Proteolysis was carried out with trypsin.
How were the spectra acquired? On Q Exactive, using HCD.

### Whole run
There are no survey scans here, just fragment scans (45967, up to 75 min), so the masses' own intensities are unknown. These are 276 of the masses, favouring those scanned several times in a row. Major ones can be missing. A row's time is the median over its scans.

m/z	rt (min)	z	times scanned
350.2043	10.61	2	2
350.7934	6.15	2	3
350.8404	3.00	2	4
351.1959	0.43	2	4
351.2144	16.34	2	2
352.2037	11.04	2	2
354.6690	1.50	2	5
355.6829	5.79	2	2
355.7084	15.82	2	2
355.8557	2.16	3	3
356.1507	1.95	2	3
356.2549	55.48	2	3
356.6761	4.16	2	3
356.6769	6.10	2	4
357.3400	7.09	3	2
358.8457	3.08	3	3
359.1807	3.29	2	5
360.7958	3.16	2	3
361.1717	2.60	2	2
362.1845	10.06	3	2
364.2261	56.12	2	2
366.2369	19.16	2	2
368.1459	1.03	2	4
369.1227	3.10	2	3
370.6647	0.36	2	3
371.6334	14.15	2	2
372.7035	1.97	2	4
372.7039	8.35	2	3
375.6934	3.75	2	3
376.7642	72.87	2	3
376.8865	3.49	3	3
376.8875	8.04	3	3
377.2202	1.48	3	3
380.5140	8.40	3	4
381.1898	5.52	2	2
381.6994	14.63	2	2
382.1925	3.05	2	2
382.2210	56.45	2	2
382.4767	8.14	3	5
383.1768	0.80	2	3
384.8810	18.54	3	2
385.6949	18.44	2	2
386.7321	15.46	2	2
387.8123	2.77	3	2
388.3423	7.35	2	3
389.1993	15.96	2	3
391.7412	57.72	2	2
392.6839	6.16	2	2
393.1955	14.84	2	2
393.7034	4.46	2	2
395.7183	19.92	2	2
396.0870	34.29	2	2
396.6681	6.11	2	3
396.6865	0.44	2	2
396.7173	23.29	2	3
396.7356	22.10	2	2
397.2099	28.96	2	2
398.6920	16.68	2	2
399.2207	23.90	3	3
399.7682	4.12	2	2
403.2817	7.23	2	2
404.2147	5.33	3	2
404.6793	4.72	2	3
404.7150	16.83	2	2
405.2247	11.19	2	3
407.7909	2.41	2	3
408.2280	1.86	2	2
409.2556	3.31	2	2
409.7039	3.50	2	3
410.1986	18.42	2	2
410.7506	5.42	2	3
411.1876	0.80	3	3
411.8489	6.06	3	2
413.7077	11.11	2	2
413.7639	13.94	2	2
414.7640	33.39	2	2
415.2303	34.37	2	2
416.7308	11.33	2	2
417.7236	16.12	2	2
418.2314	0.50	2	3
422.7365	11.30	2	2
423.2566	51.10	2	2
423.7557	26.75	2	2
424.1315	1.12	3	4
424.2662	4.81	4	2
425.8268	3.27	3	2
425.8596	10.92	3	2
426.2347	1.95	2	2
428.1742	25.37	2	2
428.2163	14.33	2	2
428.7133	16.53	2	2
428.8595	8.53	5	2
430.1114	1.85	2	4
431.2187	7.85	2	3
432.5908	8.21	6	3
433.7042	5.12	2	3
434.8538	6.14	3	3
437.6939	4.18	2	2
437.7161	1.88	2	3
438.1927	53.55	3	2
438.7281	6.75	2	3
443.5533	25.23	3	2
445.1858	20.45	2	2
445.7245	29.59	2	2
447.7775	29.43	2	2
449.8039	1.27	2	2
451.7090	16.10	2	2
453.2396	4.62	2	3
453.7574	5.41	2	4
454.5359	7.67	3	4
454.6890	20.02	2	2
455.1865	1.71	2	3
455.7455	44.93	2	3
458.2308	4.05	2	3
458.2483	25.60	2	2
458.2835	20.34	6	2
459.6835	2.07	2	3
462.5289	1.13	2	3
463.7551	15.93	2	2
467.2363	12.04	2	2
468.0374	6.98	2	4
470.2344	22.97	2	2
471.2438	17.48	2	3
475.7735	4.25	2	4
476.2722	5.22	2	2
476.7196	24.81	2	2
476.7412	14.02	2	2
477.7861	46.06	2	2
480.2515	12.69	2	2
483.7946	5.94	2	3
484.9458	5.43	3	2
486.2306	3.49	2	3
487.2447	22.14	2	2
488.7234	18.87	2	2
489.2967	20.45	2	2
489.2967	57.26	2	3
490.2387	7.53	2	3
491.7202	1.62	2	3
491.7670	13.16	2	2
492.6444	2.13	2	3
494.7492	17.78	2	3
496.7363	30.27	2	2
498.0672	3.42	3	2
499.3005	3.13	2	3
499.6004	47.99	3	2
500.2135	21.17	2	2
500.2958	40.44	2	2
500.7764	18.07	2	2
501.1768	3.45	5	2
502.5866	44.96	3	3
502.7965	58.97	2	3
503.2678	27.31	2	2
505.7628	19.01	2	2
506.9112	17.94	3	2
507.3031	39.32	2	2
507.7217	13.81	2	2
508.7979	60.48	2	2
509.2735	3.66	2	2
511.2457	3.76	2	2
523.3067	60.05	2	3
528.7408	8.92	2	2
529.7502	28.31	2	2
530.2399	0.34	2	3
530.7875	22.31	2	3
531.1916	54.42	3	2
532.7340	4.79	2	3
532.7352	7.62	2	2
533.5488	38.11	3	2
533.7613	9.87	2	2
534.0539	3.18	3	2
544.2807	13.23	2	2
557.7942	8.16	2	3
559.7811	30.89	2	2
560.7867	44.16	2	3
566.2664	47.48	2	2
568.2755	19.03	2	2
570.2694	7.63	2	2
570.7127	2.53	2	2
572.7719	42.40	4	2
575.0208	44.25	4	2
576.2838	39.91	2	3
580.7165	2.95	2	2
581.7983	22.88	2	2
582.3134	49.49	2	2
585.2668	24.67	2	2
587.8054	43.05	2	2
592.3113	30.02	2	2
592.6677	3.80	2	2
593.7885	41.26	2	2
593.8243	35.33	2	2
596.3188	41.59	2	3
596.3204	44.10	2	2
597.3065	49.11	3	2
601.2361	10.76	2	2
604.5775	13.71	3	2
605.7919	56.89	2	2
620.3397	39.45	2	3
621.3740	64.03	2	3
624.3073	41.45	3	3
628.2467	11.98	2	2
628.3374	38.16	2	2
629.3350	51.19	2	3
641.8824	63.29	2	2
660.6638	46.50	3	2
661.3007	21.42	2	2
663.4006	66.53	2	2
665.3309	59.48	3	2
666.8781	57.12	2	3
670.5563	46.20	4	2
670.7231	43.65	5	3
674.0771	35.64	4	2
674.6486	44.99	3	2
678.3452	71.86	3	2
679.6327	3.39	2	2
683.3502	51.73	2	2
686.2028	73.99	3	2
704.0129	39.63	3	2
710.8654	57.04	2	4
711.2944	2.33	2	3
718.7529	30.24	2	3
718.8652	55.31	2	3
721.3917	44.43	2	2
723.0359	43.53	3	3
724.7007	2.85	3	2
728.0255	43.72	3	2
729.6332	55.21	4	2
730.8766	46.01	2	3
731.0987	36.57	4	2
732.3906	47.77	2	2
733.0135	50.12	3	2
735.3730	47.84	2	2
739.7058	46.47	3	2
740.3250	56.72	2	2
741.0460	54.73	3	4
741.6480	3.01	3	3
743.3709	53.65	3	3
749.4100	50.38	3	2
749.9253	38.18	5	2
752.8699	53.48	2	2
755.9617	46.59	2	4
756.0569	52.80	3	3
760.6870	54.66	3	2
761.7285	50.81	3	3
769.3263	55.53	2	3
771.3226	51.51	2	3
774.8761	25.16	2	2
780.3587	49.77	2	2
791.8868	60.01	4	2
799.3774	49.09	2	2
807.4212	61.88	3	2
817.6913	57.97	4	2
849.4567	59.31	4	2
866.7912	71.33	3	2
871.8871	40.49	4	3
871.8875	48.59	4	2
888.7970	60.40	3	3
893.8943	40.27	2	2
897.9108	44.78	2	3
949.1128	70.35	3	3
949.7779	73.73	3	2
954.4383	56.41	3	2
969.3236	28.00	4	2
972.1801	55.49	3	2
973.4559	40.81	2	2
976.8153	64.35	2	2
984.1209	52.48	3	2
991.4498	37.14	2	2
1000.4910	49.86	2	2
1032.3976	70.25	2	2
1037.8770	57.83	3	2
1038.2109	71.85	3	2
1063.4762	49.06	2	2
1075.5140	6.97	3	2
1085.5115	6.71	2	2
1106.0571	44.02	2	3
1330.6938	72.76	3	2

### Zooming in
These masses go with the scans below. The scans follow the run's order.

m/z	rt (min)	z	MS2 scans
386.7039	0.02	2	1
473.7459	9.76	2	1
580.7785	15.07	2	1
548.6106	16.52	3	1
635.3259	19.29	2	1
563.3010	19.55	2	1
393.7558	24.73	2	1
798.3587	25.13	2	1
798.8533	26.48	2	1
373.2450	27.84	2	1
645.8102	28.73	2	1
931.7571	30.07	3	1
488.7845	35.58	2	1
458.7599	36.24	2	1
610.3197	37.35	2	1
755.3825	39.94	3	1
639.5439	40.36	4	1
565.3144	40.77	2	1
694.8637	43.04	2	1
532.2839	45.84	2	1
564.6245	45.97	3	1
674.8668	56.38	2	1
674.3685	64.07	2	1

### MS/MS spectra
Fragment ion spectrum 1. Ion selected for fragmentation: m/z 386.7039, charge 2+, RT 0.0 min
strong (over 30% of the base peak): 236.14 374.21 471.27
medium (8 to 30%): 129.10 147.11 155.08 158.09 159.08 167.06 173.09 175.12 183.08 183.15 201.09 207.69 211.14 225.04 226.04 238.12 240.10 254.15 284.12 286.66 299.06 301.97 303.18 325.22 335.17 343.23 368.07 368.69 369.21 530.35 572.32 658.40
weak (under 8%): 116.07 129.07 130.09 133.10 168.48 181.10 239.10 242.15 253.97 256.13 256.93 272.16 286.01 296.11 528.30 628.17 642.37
Fragment assignments: 175.12 is y1; 303.18 is y2; 374.21 is y3; 471.27 is y4; 236.14 is y4^2; 572.32 is y5; 201.09 is b2; 158.09 is y1-NH3; 183.08 is b2-H2O; 284.12 is b3-H2O; 173.09 is a2
Candidate peptides:
1. EATPAQR [very strong]

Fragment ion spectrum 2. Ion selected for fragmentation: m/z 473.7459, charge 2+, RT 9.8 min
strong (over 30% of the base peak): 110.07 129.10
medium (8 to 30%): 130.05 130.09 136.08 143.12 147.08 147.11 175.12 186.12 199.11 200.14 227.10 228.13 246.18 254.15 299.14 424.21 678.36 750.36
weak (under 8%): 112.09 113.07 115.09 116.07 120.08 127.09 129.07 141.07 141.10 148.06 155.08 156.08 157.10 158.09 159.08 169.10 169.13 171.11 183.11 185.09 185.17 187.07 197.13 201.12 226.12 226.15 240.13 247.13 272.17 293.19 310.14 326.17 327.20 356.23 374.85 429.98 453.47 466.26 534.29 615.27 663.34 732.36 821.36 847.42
Fragment assignments: 147.11 is y1; 534.29 is y5; 663.34 is y6; 750.36 is y7; 847.42 is y8; 424.21 is y8^2; 197.13 is b2; 129.10 is y1-H2O; 130.09 is y1-NH3; 186.12 is y2-H2O; 169.13 is a2
Candidate peptides:
1. VPSETQTGK [very strong]

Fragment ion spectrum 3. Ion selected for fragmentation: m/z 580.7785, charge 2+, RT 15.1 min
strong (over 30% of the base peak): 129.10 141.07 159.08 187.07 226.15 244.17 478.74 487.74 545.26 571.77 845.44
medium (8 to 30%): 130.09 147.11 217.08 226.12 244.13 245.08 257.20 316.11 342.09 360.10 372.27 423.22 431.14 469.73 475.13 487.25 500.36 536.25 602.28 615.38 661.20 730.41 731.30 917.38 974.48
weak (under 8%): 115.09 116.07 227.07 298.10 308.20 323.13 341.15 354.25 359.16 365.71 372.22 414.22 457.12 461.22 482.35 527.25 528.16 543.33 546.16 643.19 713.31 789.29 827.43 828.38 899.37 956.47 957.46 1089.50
Fragment assignments: 147.11 is y1; 244.17 is y2; 372.27 is y3; 500.36 is y4; 615.38 is y5; 308.20 is y5^2; 730.41 is y6; 365.71 is y6^2; 845.44 is y7; 423.22 is y7^2; 974.48 is y8; 487.74 is y8^2; 1089.50 is y9; 545.26 is y9^2; 187.07 is b2; 316.11 is b3; 431.14 is b4; 546.16 is b5; 661.20 is b6; 789.29 is b7; 917.38 is b8; 129.10 is y1-H2O; 130.09 is y1-NH3; 226.15 is y2-H2O; 354.25 is y3-H2O; 482.35 is y4-H2O; 827.43 is y7-H2O; 414.22 is y7-H2O^2; 956.47 is y8-H2O; 957.46 is y8-NH3; 478.74 is y8-H2O^2; 536.25 is y9-H2O^2; 298.10 is b3-H2O; 528.16 is b5-H2O; 643.19 is b6-H2O; 899.37 is b8-H2O; 159.08 is a2; 571.77 is prec-H2O^2; 217.08 is int DE-CO; 227.07 is int DE-H2O; 244.13 is int DK; 245.08 is int DE; 257.20 is int KK; 342.09 is int DED-H2O; 359.16 is int DDK; 360.10 is int DED; 475.13 is int DEDD; 487.25 is int DDKK
Candidate peptides:
1. ADEDDDKKPK [very strong]

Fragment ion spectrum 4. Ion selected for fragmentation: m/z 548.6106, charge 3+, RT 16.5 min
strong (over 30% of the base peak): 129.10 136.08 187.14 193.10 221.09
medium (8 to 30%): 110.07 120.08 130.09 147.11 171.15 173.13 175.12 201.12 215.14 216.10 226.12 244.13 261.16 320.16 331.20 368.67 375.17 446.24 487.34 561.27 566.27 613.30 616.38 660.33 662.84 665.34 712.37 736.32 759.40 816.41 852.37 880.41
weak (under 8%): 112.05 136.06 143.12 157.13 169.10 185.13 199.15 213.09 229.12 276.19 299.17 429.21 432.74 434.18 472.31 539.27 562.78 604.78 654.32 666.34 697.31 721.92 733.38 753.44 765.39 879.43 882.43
Fragment assignments: 147.11 is y1; 261.16 is y2; 446.24 is y4; 561.27 is y5; 660.33 is y6; 759.40 is y7; 562.78 is y10^2; 613.30 is y11^2; 662.84 is y12^2; 712.37 is y13^2; 221.09 is b2; 320.16 is b3; 129.10 is y1-H2O; 130.09 is y1-NH3; 244.13 is y2-NH3; 429.21 is y4-NH3; 879.43 is y8-NH3; 604.78 is y11-NH3^2; 654.32 is y12-NH3^2; 193.10 is a2; 171.15 is int VV-CO; 173.13 is int VT-CO; 199.15 is int VV; 201.12 is int VT; 216.10 is int TN; 110.07 is Imm-H; 136.08 is Imm-Y
Candidate peptides:
1. GYVVTNNHVVDNANK [very strong]

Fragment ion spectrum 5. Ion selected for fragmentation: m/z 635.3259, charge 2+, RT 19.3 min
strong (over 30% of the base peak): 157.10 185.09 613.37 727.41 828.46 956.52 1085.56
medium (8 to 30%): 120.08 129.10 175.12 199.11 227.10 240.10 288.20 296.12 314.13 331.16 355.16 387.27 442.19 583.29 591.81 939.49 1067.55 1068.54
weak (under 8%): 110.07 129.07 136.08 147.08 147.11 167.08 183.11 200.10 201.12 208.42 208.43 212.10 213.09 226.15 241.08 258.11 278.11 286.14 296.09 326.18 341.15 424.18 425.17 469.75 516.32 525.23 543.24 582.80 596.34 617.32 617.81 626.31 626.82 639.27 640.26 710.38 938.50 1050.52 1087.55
Fragment assignments: 175.12 is y1; 288.20 is y2; 387.27 is y3; 516.32 is y4; 613.37 is y5; 727.41 is y6; 828.46 is y7; 956.52 is y8; 1085.56 is y9; 591.81 is y10^2; 185.09 is b2; 314.13 is b3; 442.19 is b4; 543.24 is b5; 596.34 is y5-NH3; 710.38 is y6-NH3; 938.50 is y8-H2O; 939.49 is y8-NH3; 469.75 is y8-H2O^2; 1067.55 is y9-H2O; 1068.54 is y9-NH3; 582.80 is y10-H2O^2; 583.29 is y10-NH3^2; 167.08 is b2-H2O; 296.12 is b3-H2O; 424.18 is b4-H2O; 425.17 is b4-NH3; 525.23 is b5-H2O; 639.27 is b6-H2O; 157.10 is a2; 286.14 is a3; 626.82 is prec-NH3^2; 199.11 is int PE-CO; 212.10 is int NP; 227.10 is int PE; 240.10 is int EQ-H2O; 258.11 is int EQ; 341.15 is int NPE; 355.16 is int PEQ
Candidate peptides:
1. SPEQTNPEVLR [very strong]

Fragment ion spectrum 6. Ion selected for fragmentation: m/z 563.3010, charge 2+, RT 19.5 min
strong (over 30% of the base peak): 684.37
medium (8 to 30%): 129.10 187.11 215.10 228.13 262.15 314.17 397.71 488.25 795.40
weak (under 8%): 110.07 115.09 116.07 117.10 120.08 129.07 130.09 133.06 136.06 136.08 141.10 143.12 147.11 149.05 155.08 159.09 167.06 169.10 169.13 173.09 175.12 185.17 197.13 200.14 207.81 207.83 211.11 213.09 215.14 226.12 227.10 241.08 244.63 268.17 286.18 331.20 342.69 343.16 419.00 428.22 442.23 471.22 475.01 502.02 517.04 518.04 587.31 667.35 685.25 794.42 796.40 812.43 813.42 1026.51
Fragment assignments: 175.12 is y1; 262.15 is y2; 488.25 is y4; 587.31 is y5; 684.37 is y6; 342.69 is y6^2; 812.43 is y7; 1026.51 is y9; 215.10 is b2; 314.17 is b3; 442.23 is b4; 471.22 is y4-NH3; 667.35 is y6-NH3; 794.42 is y7-H2O; 795.40 is y7-NH3; 397.71 is y7-H2O^2; 187.11 is a2; 286.18 is a3; 169.13 is int PV-CO; 197.13 is int PV; 200.14 is int VQ-CO; 226.12 is int QP; 227.10 is int PE; 228.13 is int VQ; 343.16 is int DVQ
Candidate peptides:
1. VDVQPVPESR [very strong]

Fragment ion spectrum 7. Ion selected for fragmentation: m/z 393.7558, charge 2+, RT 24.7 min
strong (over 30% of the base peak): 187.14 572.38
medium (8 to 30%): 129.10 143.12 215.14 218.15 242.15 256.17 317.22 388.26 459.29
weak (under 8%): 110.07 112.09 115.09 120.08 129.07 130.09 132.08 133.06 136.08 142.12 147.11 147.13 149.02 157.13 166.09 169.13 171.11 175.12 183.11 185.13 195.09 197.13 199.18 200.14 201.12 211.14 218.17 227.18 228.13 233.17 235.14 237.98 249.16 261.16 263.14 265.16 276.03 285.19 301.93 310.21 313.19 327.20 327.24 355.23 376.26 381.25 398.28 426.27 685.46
Fragment assignments: 147.11 is y1; 218.15 is y2; 317.22 is y3; 388.26 is y4; 459.29 is y5; 572.38 is y6; 685.46 is y7; 215.14 is b2; 129.10 is y1-H2O; 130.09 is y1-NH3; 200.14 is y2-H2O; 201.12 is y2-NH3; 197.13 is b2-H2O; 310.21 is b3-H2O; 381.25 is b4-H2O; 187.14 is a2; 143.12 is int AV-CO; 157.13 is int IA-CO; 171.11 is int AV; 185.13 is int IA; 199.18 is int LI-CO; 227.18 is int LI; 242.15 is int AAV; 256.17 is int IAA; 313.19 is int AAVA; 355.23 is int IAAV
Candidate peptides:
1. TLIAAVAK [strong]

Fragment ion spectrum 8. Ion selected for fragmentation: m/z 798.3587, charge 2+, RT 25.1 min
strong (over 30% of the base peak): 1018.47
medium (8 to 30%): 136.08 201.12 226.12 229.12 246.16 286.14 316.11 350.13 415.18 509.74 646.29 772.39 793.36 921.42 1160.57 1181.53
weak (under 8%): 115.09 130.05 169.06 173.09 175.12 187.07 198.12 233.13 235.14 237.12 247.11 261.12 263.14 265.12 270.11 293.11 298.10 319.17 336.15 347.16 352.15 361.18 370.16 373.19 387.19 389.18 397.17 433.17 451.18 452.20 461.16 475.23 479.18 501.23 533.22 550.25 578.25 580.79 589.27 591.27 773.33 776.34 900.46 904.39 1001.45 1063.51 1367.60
Fragment assignments: 175.12 is y1; 246.16 is y2; 361.18 is y3; 475.23 is y4; 589.27 is y5; 646.29 is y6; 793.36 is y7; 921.42 is y8; 1018.47 is y9; 509.74 is y9^2; 1181.53 is y10; 591.27 is y10^2; 1367.60 is y12; 229.12 is b2; 286.14 is b3; 415.18 is b4; 578.25 is b5; 776.34 is y7-NH3; 904.39 is y8-NH3; 452.20 is y8-H2O^2; 1001.45 is y9-NH3; 501.23 is y9-NH3^2; 397.17 is b4-H2O; 201.12 is a2; 387.19 is a4; 550.25 is a5; 169.06 is int EG-H2O; 187.07 is int EG; 198.12 is int PQ-CO; 226.12 is int PQ; 233.13 is int YP-CO; 261.12 is int YP; 265.12 is int EY-CO; 293.11 is int EY; 298.10 is int EGE-H2O; 316.11 is int EGE; 350.13 is int GEY; 373.19 is int PQF; 389.18 is int YPQ; 479.18 is int EGEY; 136.08 is Imm-Y
Candidate peptides:
1. VEGEYPQFGNNDAR [very strong]

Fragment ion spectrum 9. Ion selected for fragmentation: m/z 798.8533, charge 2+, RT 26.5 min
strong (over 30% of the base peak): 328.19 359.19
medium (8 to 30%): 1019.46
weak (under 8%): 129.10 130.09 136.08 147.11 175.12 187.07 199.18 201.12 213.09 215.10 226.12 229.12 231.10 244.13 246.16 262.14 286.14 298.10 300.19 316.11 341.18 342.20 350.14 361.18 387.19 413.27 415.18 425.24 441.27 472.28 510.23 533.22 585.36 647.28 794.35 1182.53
Against scan 8, the neutral mass is about 0.99 Da heavier. Recurring here: that scan's b2, b3, b4, y1, y2 and y3. Shifted by that mass, divided by the ion's charge: scan 8's y6 to 647.28, y7 to 794.35, y9 to 1019.46, y9^2 to 510.23, y10 to 1182.53.
Fragment assignments: 175.12 is y1; 246.16 is y2; 361.18 is y3; 647.28 is y6; 794.35 is y7; 1019.46 is y9; 510.23 is y9^2; 1182.53 is y10; 229.12 is b2; 286.14 is b3; 415.18 is b4; 201.12 is a2; 387.19 is a4; 298.10 is int EGE-H2O; 316.11 is int EGE; 350.14 is int GEY; 136.08 is Imm-Y
Candidate peptides:
1. VEGEYPQFGNN[+0.9840]DAR [weak]
2. VEGEYPQFGN[+0.9840]NDAR [weak]

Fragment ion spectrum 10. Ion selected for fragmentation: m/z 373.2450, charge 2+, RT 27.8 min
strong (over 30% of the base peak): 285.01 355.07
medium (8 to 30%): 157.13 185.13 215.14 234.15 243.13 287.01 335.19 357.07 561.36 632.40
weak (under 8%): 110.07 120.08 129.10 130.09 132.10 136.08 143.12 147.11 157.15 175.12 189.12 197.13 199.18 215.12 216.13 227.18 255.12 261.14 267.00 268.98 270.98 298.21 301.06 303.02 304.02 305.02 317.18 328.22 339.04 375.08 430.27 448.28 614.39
Fragment assignments: 147.11 is y1; 234.15 is y2; 335.19 is y3; 448.28 is y4; 561.36 is y5; 632.40 is y6; 185.13 is b2; 298.21 is b3; 129.10 is y1-H2O; 130.09 is y1-NH3; 216.13 is y2-H2O; 317.18 is y3-H2O; 430.27 is y4-H2O; 614.39 is y6-H2O; 157.13 is a2; 328.22 is int LLT
Candidate peptides:
1. LALLTSK [very strong]

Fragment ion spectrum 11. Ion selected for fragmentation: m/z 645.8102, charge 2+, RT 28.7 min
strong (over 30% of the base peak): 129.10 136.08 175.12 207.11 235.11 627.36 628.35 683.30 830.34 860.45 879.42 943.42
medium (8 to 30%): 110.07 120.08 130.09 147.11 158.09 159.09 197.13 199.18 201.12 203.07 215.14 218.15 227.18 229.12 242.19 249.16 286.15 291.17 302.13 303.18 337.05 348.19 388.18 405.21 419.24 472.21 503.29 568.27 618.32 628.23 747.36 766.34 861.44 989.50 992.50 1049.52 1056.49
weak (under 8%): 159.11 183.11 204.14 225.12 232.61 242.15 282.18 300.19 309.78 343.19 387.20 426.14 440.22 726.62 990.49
Fragment assignments: 147.11 is y1; 204.14 is y2; 291.17 is y3; 405.21 is y4; 568.27 is y5; 683.30 is y6; 830.34 is y7; 943.42 is y8; 472.21 is y8^2; 1056.49 is y9; 235.11 is b2; 348.19 is b3; 129.10 is y1-H2O; 130.09 is y1-NH3; 387.20 is y4-H2O; 388.18 is y4-NH3; 766.34 is y7-CH4SO; 879.42 is y8-CH4SO; 440.22 is y8-CH4SO^2; 992.50 is y9-CH4SO; 207.11 is a2; 199.18 is int IL-CO; 227.18 is int IL; 136.08 is Imm-Y
Candidate peptides:
1. AYILM[+15.9949]DYNSGK [very strong]

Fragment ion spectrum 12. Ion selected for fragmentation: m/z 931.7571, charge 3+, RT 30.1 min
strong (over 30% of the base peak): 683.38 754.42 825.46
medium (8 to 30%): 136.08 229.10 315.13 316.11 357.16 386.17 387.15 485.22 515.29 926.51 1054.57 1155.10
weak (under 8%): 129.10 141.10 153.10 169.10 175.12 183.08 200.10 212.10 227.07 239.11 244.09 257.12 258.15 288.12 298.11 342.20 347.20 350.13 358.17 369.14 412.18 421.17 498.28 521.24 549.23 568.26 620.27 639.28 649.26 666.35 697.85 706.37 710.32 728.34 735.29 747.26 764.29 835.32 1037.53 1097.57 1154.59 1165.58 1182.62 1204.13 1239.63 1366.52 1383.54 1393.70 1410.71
Fragment assignments: 175.12 is y1; 347.20 is y3; 515.29 is y5; 258.15 is y5^2; 683.38 is y7; 342.20 is y7^2; 754.42 is y8; 825.46 is y9; 926.51 is y10; 1054.57 is y11; 1182.62 is y12; 1410.71 is y14; 200.10 is b2; 315.13 is b3; 386.17 is b4; 549.23 is b5; 620.27 is b6; 735.29 is b7; 1383.54 is b13; 666.35 is y7-NH3; 1037.53 is y11-NH3; 1165.58 is y12-NH3; 1393.70 is y14-NH3; 183.08 is b2-NH3; 298.11 is b3-NH3; 369.14 is b4-NH3; 1366.52 is b13-NH3; 521.24 is a5; 141.10 is int AP-CO; 169.10 is int AP; 229.10 is int PM; 244.09 is int QD; 257.12 is int QQ; 350.13 is int DAY; 357.16 is int PMQ; 421.17 is int DAYA; 485.22 is int PMQQ; 136.08 is Imm-Y
Candidate peptides:
1. AQDAYADGYQDNAPMQQTAAPAPAATR [very strong]

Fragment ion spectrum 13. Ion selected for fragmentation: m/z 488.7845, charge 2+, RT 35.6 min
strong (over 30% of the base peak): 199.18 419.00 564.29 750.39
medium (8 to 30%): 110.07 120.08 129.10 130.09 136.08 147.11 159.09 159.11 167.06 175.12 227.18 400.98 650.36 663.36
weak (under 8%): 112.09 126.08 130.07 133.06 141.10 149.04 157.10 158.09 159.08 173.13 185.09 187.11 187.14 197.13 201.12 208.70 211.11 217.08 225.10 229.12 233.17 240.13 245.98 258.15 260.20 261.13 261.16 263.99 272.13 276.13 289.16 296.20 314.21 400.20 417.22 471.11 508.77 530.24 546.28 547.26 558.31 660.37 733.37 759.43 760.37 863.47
Fragment assignments: 175.12 is y1; 289.16 is y2; 417.22 is y3; 564.29 is y4; 663.36 is y5; 750.39 is y6; 863.47 is y7; 227.18 is b2; 314.21 is b3; 158.09 is y1-NH3; 272.13 is y2-NH3; 400.20 is y3-NH3; 546.28 is y4-H2O; 547.26 is y4-NH3; 733.37 is y6-NH3; 296.20 is b3-H2O; 199.18 is a2; 159.11 is int SV-CO; 173.13 is int LS-CO; 187.11 is int SV; 201.12 is int LS; 276.13 is int FQ; 112.09 is Imm-R-NH3; 120.08 is Imm-F
Candidate peptides:
1. LLSVFQNR [very strong]

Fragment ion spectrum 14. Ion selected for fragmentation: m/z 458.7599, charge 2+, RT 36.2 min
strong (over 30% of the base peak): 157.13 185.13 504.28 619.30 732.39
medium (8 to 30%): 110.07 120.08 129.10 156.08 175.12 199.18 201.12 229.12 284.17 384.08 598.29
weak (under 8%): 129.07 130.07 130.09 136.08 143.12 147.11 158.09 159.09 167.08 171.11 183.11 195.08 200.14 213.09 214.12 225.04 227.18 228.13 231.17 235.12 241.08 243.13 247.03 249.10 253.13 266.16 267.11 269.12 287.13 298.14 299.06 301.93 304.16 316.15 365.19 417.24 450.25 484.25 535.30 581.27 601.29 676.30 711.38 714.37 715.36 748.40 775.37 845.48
Fragment assignments: 175.12 is y1; 304.16 is y2; 417.24 is y3; 504.28 is y4; 619.30 is y5; 732.39 is y6; 845.48 is y7; 185.13 is b2; 158.09 is y1-NH3; 287.13 is y2-NH3; 601.29 is y5-H2O; 715.36 is y6-NH3; 157.13 is a2; 450.25 is prec-NH3^2; 183.11 is int SL-H2O; 199.18 is int LL-CO; 201.12 is int SL; 227.18 is int LL; 229.12 is int LD; 243.13 is int LE; 298.14 is int LDS-H2O; 316.15 is int LDS
Candidate peptides:
1. ALLDSLER [very strong]

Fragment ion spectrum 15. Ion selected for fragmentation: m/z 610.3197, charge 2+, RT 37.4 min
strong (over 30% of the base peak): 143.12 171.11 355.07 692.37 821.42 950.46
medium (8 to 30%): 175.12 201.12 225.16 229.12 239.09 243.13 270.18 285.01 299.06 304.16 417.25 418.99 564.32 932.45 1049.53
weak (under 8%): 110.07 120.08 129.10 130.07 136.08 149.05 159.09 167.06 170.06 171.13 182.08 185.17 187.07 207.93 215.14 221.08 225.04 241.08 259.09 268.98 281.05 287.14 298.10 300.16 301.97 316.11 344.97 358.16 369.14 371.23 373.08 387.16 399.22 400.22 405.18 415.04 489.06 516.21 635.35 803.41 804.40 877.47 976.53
Fragment assignments: 175.12 is y1; 304.16 is y2; 417.25 is y3; 564.32 is y4; 635.35 is y5; 692.37 is y6; 821.42 is y7; 950.46 is y8; 1049.53 is y9; 171.11 is b2; 270.18 is b3; 399.22 is b4; 287.14 is y2-NH3; 400.22 is y3-NH3; 803.41 is y7-H2O; 932.45 is y8-H2O; 143.12 is a2; 371.23 is a4; 187.07 is int EG; 201.12 is int VE-CO; 215.14 is int IE-CO; 229.12 is int VE; 241.08 is int EE-H2O; 243.13 is int IE; 259.09 is int EE; 298.10 is int EEG-H2O; 316.11 is int EEG; 358.16 is int VEE; 405.18 is int EGAF; 120.08 is Imm-F
Candidate peptides:
1. GLVEEGAFIER [very strong]

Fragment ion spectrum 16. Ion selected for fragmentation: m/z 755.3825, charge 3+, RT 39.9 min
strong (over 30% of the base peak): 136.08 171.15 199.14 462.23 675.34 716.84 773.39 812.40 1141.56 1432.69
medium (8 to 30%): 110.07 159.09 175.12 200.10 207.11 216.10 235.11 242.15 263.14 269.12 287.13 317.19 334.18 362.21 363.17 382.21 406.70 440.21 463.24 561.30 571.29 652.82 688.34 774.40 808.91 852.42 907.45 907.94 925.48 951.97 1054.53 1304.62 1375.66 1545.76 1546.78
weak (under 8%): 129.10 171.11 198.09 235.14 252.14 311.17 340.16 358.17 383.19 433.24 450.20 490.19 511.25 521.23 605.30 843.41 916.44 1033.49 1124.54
Fragment assignments: 175.12 is y1; 462.23 is y4; 675.34 is y6; 812.40 is y7; 406.70 is y7^2; 925.48 is y8; 463.24 is y8^2; 1054.53 is y9; 1141.56 is y10; 571.29 is y10^2; 1304.62 is y11; 652.82 is y11^2; 1375.66 is y12; 688.34 is y12^2; 1432.69 is y13; 716.84 is y13^2; 1545.76 is y14; 773.39 is y14^2; 808.91 is y15^2; 916.44 is y17^2; 951.97 is y18^2; 1033.49 is y19^2; 199.14 is b2; 362.21 is b3; 433.24 is b4; 561.30 is b5; 852.42 is b16^2; 287.13 is y2-NH3; 358.17 is y3-NH3; 1124.54 is y10-NH3; 907.45 is y17-H2O^2; 907.94 is y17-NH3^2; 843.41 is b16-H2O^2; 171.15 is a2; 171.11 is int LG; 198.09 is int QS-H2O; 200.10 is int AQ; 207.11 is int YA-CO; 216.10 is int QS; 235.11 is int YA; 235.14 is int VY-CO; 242.15 is int ALG; 263.14 is int VY; 334.18 is int VYA; 363.17 is int YAQ; 450.20 is int YAQS; 110.07 is Imm-H; 136.08 is Imm-Y
Candidate peptides:
1. VVYAQSALGAYSEIHNVSAER [very strong]

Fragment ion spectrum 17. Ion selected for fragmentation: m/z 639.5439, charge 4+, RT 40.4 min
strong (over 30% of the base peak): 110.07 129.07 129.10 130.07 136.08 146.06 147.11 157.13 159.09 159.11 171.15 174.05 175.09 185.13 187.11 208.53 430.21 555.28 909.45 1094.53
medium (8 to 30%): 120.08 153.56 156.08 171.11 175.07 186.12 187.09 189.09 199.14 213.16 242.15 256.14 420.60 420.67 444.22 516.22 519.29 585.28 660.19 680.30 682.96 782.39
Fragment assignments: none made
Candidate peptides: unknown

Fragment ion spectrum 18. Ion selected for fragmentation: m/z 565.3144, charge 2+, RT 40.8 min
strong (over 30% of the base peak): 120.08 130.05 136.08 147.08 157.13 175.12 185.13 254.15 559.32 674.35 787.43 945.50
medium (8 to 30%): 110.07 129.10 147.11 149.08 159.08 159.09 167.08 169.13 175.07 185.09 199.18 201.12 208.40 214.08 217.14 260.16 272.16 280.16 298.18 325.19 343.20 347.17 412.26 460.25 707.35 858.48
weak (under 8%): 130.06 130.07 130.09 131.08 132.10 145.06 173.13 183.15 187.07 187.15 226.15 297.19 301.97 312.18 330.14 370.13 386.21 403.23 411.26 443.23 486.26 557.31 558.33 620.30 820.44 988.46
Fragment assignments: 175.12 is y1; 347.17 is y3; 460.25 is y4; 559.32 is y5; 280.16 is y5^2; 674.35 is y6; 787.43 is y7; 945.50 is y9; 185.13 is b2; 272.16 is b3; 343.20 is b4; 330.14 is y3-NH3; 443.23 is y4-NH3; 254.15 is b3-H2O; 325.19 is b4-H2O; 157.13 is a2; 131.08 is int SA-CO; 159.08 is int SA; 173.13 is int LS-CO; 201.12 is int LS
Candidate peptides:
1. ALSAIDVIGDR [very strong]

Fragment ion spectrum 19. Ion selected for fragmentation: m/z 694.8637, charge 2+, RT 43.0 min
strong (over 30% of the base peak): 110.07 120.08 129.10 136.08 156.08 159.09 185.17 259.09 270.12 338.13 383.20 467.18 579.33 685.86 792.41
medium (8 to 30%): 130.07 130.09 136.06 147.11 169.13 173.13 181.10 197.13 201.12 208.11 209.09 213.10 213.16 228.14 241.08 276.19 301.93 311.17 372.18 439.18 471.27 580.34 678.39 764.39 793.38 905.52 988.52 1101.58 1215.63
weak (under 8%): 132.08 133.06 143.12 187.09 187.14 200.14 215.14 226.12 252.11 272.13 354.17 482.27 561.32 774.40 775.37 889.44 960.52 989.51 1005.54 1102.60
Fragment assignments: 156.08 is y1; 213.10 is y2; 270.12 is y3; 383.20 is y4; 482.27 is y5; 579.33 is y6; 678.39 is y7; 905.52 is y9; 226.12 is b2; 252.11 is y3-H2O; 208.11 is b2-H2O; 209.09 is b2-NH3; 338.13 is b3-NH3; 467.18 is b4-NH3; 793.38 is b7-NH3; 889.44 is b8-H2O; 988.52 is b9-H2O; 989.51 is b9-NH3; 1101.58 is b10-H2O; 1215.63 is b12-H2O; 685.86 is prec-H2O^2; 169.13 is int VP-CO; 185.17 is int VI-CO; 197.13 is int VP; 200.14 is int LN-CO; 213.16 is int VI; 228.14 is int LN; 241.08 is int EE-H2O; 259.09 is int EE; 311.17 is int NVP; 354.17 is int EEL-H2O; 372.18 is int EEL; 110.07 is Imm-H
Candidate peptides:
1. QPEELNVPVIGGH [very strong]

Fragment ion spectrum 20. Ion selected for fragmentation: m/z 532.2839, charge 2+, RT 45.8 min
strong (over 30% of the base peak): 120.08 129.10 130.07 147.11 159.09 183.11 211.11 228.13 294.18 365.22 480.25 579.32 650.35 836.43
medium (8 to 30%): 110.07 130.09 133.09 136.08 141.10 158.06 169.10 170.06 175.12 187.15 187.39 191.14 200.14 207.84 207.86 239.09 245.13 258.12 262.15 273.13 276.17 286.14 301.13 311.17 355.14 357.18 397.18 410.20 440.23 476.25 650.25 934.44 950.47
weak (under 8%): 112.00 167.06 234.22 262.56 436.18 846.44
Fragment assignments: 147.11 is y1; 294.18 is y2; 365.22 is y3; 480.25 is y4; 579.32 is y5; 650.35 is y6; 836.43 is y7; 950.47 is y8; 228.13 is b2; 129.10 is y1-H2O; 130.09 is y1-NH3; 276.17 is y2-H2O; 410.20 is y7-NH3^2; 211.11 is b2-NH3; 397.18 is b3-NH3; 200.14 is a2; 258.12 is int WA; 273.13 is int NW-CO; 286.14 is int AVD; 301.13 is int NW; 357.18 is int AVDA; 120.08 is Imm-F; 159.09 is Imm-W
Candidate peptides:
1. LNWAVDAFK [very strong]

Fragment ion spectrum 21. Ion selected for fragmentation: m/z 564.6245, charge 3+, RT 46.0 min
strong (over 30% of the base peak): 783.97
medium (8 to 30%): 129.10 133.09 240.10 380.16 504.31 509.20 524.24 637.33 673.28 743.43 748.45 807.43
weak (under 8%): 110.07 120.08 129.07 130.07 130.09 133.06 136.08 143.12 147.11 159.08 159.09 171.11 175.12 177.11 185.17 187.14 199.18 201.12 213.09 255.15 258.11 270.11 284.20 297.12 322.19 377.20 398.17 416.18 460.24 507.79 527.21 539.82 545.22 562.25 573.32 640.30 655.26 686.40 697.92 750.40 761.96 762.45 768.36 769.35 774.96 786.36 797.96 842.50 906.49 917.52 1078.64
Fragment assignments: 147.11 is y1; 377.20 is y3; 524.24 is y4; 807.43 is y7; 906.49 is y8; 258.11 is b2; 416.18 is b4; 545.22 is b5; 673.28 is b6; 786.36 is b7; 129.10 is y1-H2O; 130.09 is y1-NH3; 573.32 is y5-CH4SO; 686.40 is y6-CH4SO; 743.43 is y7-CH4SO; 842.50 is y8-CH4SO; 240.10 is b2-H2O; 297.12 is b3-H2O; 398.17 is b4-H2O; 527.21 is b5-H2O; 655.26 is b6-H2O; 768.36 is b7-H2O; 284.20 is int GLI
Candidate peptides:
1. EQGTEQLVGLIM[+15.9949]TEK [very strong]

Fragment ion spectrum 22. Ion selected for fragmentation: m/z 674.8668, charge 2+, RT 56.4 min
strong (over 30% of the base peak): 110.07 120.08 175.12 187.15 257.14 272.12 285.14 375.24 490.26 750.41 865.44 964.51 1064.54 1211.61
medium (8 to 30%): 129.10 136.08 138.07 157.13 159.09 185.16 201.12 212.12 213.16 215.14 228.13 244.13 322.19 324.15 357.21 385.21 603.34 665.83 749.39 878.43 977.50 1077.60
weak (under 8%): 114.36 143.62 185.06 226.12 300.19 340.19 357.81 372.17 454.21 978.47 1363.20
Fragment assignments: 175.12 is y1; 375.24 is y3; 490.26 is y4; 603.34 is y5; 750.41 is y6; 865.44 is y7; 964.51 is y8; 1077.60 is y9; 272.12 is b3; 385.21 is b4; 244.13 is a3; 357.21 is a4; 120.08 is Imm-F
Candidate peptides:
1. GDVIVDFIN[+0.9840]SLR [strong]

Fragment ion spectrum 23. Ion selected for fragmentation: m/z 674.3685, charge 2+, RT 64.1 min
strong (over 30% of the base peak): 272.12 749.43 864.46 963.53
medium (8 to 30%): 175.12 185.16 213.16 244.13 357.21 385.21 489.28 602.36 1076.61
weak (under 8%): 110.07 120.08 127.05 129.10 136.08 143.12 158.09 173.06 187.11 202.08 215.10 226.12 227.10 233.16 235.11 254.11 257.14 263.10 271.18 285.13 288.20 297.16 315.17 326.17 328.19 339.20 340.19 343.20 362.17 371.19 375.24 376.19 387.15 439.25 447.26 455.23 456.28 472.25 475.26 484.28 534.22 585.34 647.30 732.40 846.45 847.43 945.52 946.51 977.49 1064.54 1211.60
Relative to scan 22, the neutral mass is about 1.00 Da lighter. Shared peaks include that scan's b3, b4, y1 and y3. Shifted by that mass: scan 22's y6 to 749.43, y7 to 864.46, y8 to 963.53, y9 to 1076.61.
Fragment assignments: 175.12 is y1; 288.20 is y2; 375.24 is y3; 489.28 is y4; 602.36 is y5; 749.43 is y6; 864.46 is y7; 963.53 is y8; 1076.61 is y9; 173.06 is b2; 272.12 is b3; 385.21 is b4; 484.28 is b5; 158.09 is y1-NH3; 271.18 is y2-NH3; 472.25 is y4-NH3; 585.34 is y5-NH3; 732.40 is y6-NH3; 846.45 is y7-H2O; 847.43 is y7-NH3; 945.52 is y8-H2O; 946.51 is y8-NH3; 254.11 is b3-H2O; 244.13 is a3; 357.21 is a4; 456.28 is a5; 185.16 is int VI-CO; 187.11 is int DV-CO; 202.08 is int NS; 213.16 is int VI; 215.10 is int DV; 235.11 is int DF-CO; 263.10 is int DF; 297.16 is int INS-H2O; 315.17 is int INS; 328.19 is int DVI; 362.17 is int VDF; 376.19 is int DFI; 475.26 is int IVDF; 120.08 is Imm-F
Candidate peptides:
1. GDVIVDFINSLR [very strong]

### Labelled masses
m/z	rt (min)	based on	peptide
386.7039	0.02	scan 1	EATPAQR
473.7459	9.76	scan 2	VPSETQTGK
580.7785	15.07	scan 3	ADEDDDKKPK
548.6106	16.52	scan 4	GYVVTNNHVVDNANK
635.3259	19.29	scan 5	SPEQTNPEVLR
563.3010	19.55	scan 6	VDVQPVPESR
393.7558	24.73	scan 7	TLIAAVAK
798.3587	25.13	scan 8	VEGEYPQFGNNDAR
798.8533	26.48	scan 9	VEGEYPQFGNN[+0.9840]DAR (site uncertain)
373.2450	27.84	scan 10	LALLTSK
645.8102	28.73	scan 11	AYILM[+15.9949]DYNSGK
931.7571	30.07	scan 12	AQDAYADGYQDNAPMQQTAAPAPAATR
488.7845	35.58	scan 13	LLSVFQNR
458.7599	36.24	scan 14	ALLDSLER
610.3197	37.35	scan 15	GLVEEGAFIER
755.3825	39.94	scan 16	VVYAQSALGAYSEIHNVSAER
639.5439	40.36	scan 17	unassigned
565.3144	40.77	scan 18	ALSAIDVIGDR
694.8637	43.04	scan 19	QPEELNVPVIGGH
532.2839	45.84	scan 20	LNWAVDAFK
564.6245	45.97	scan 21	EQGTEQLVGLIM[+15.9949]TEK
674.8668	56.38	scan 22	GDVIVDFIN[+0.9840]SLR
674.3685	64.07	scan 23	GDVIVDFINSLR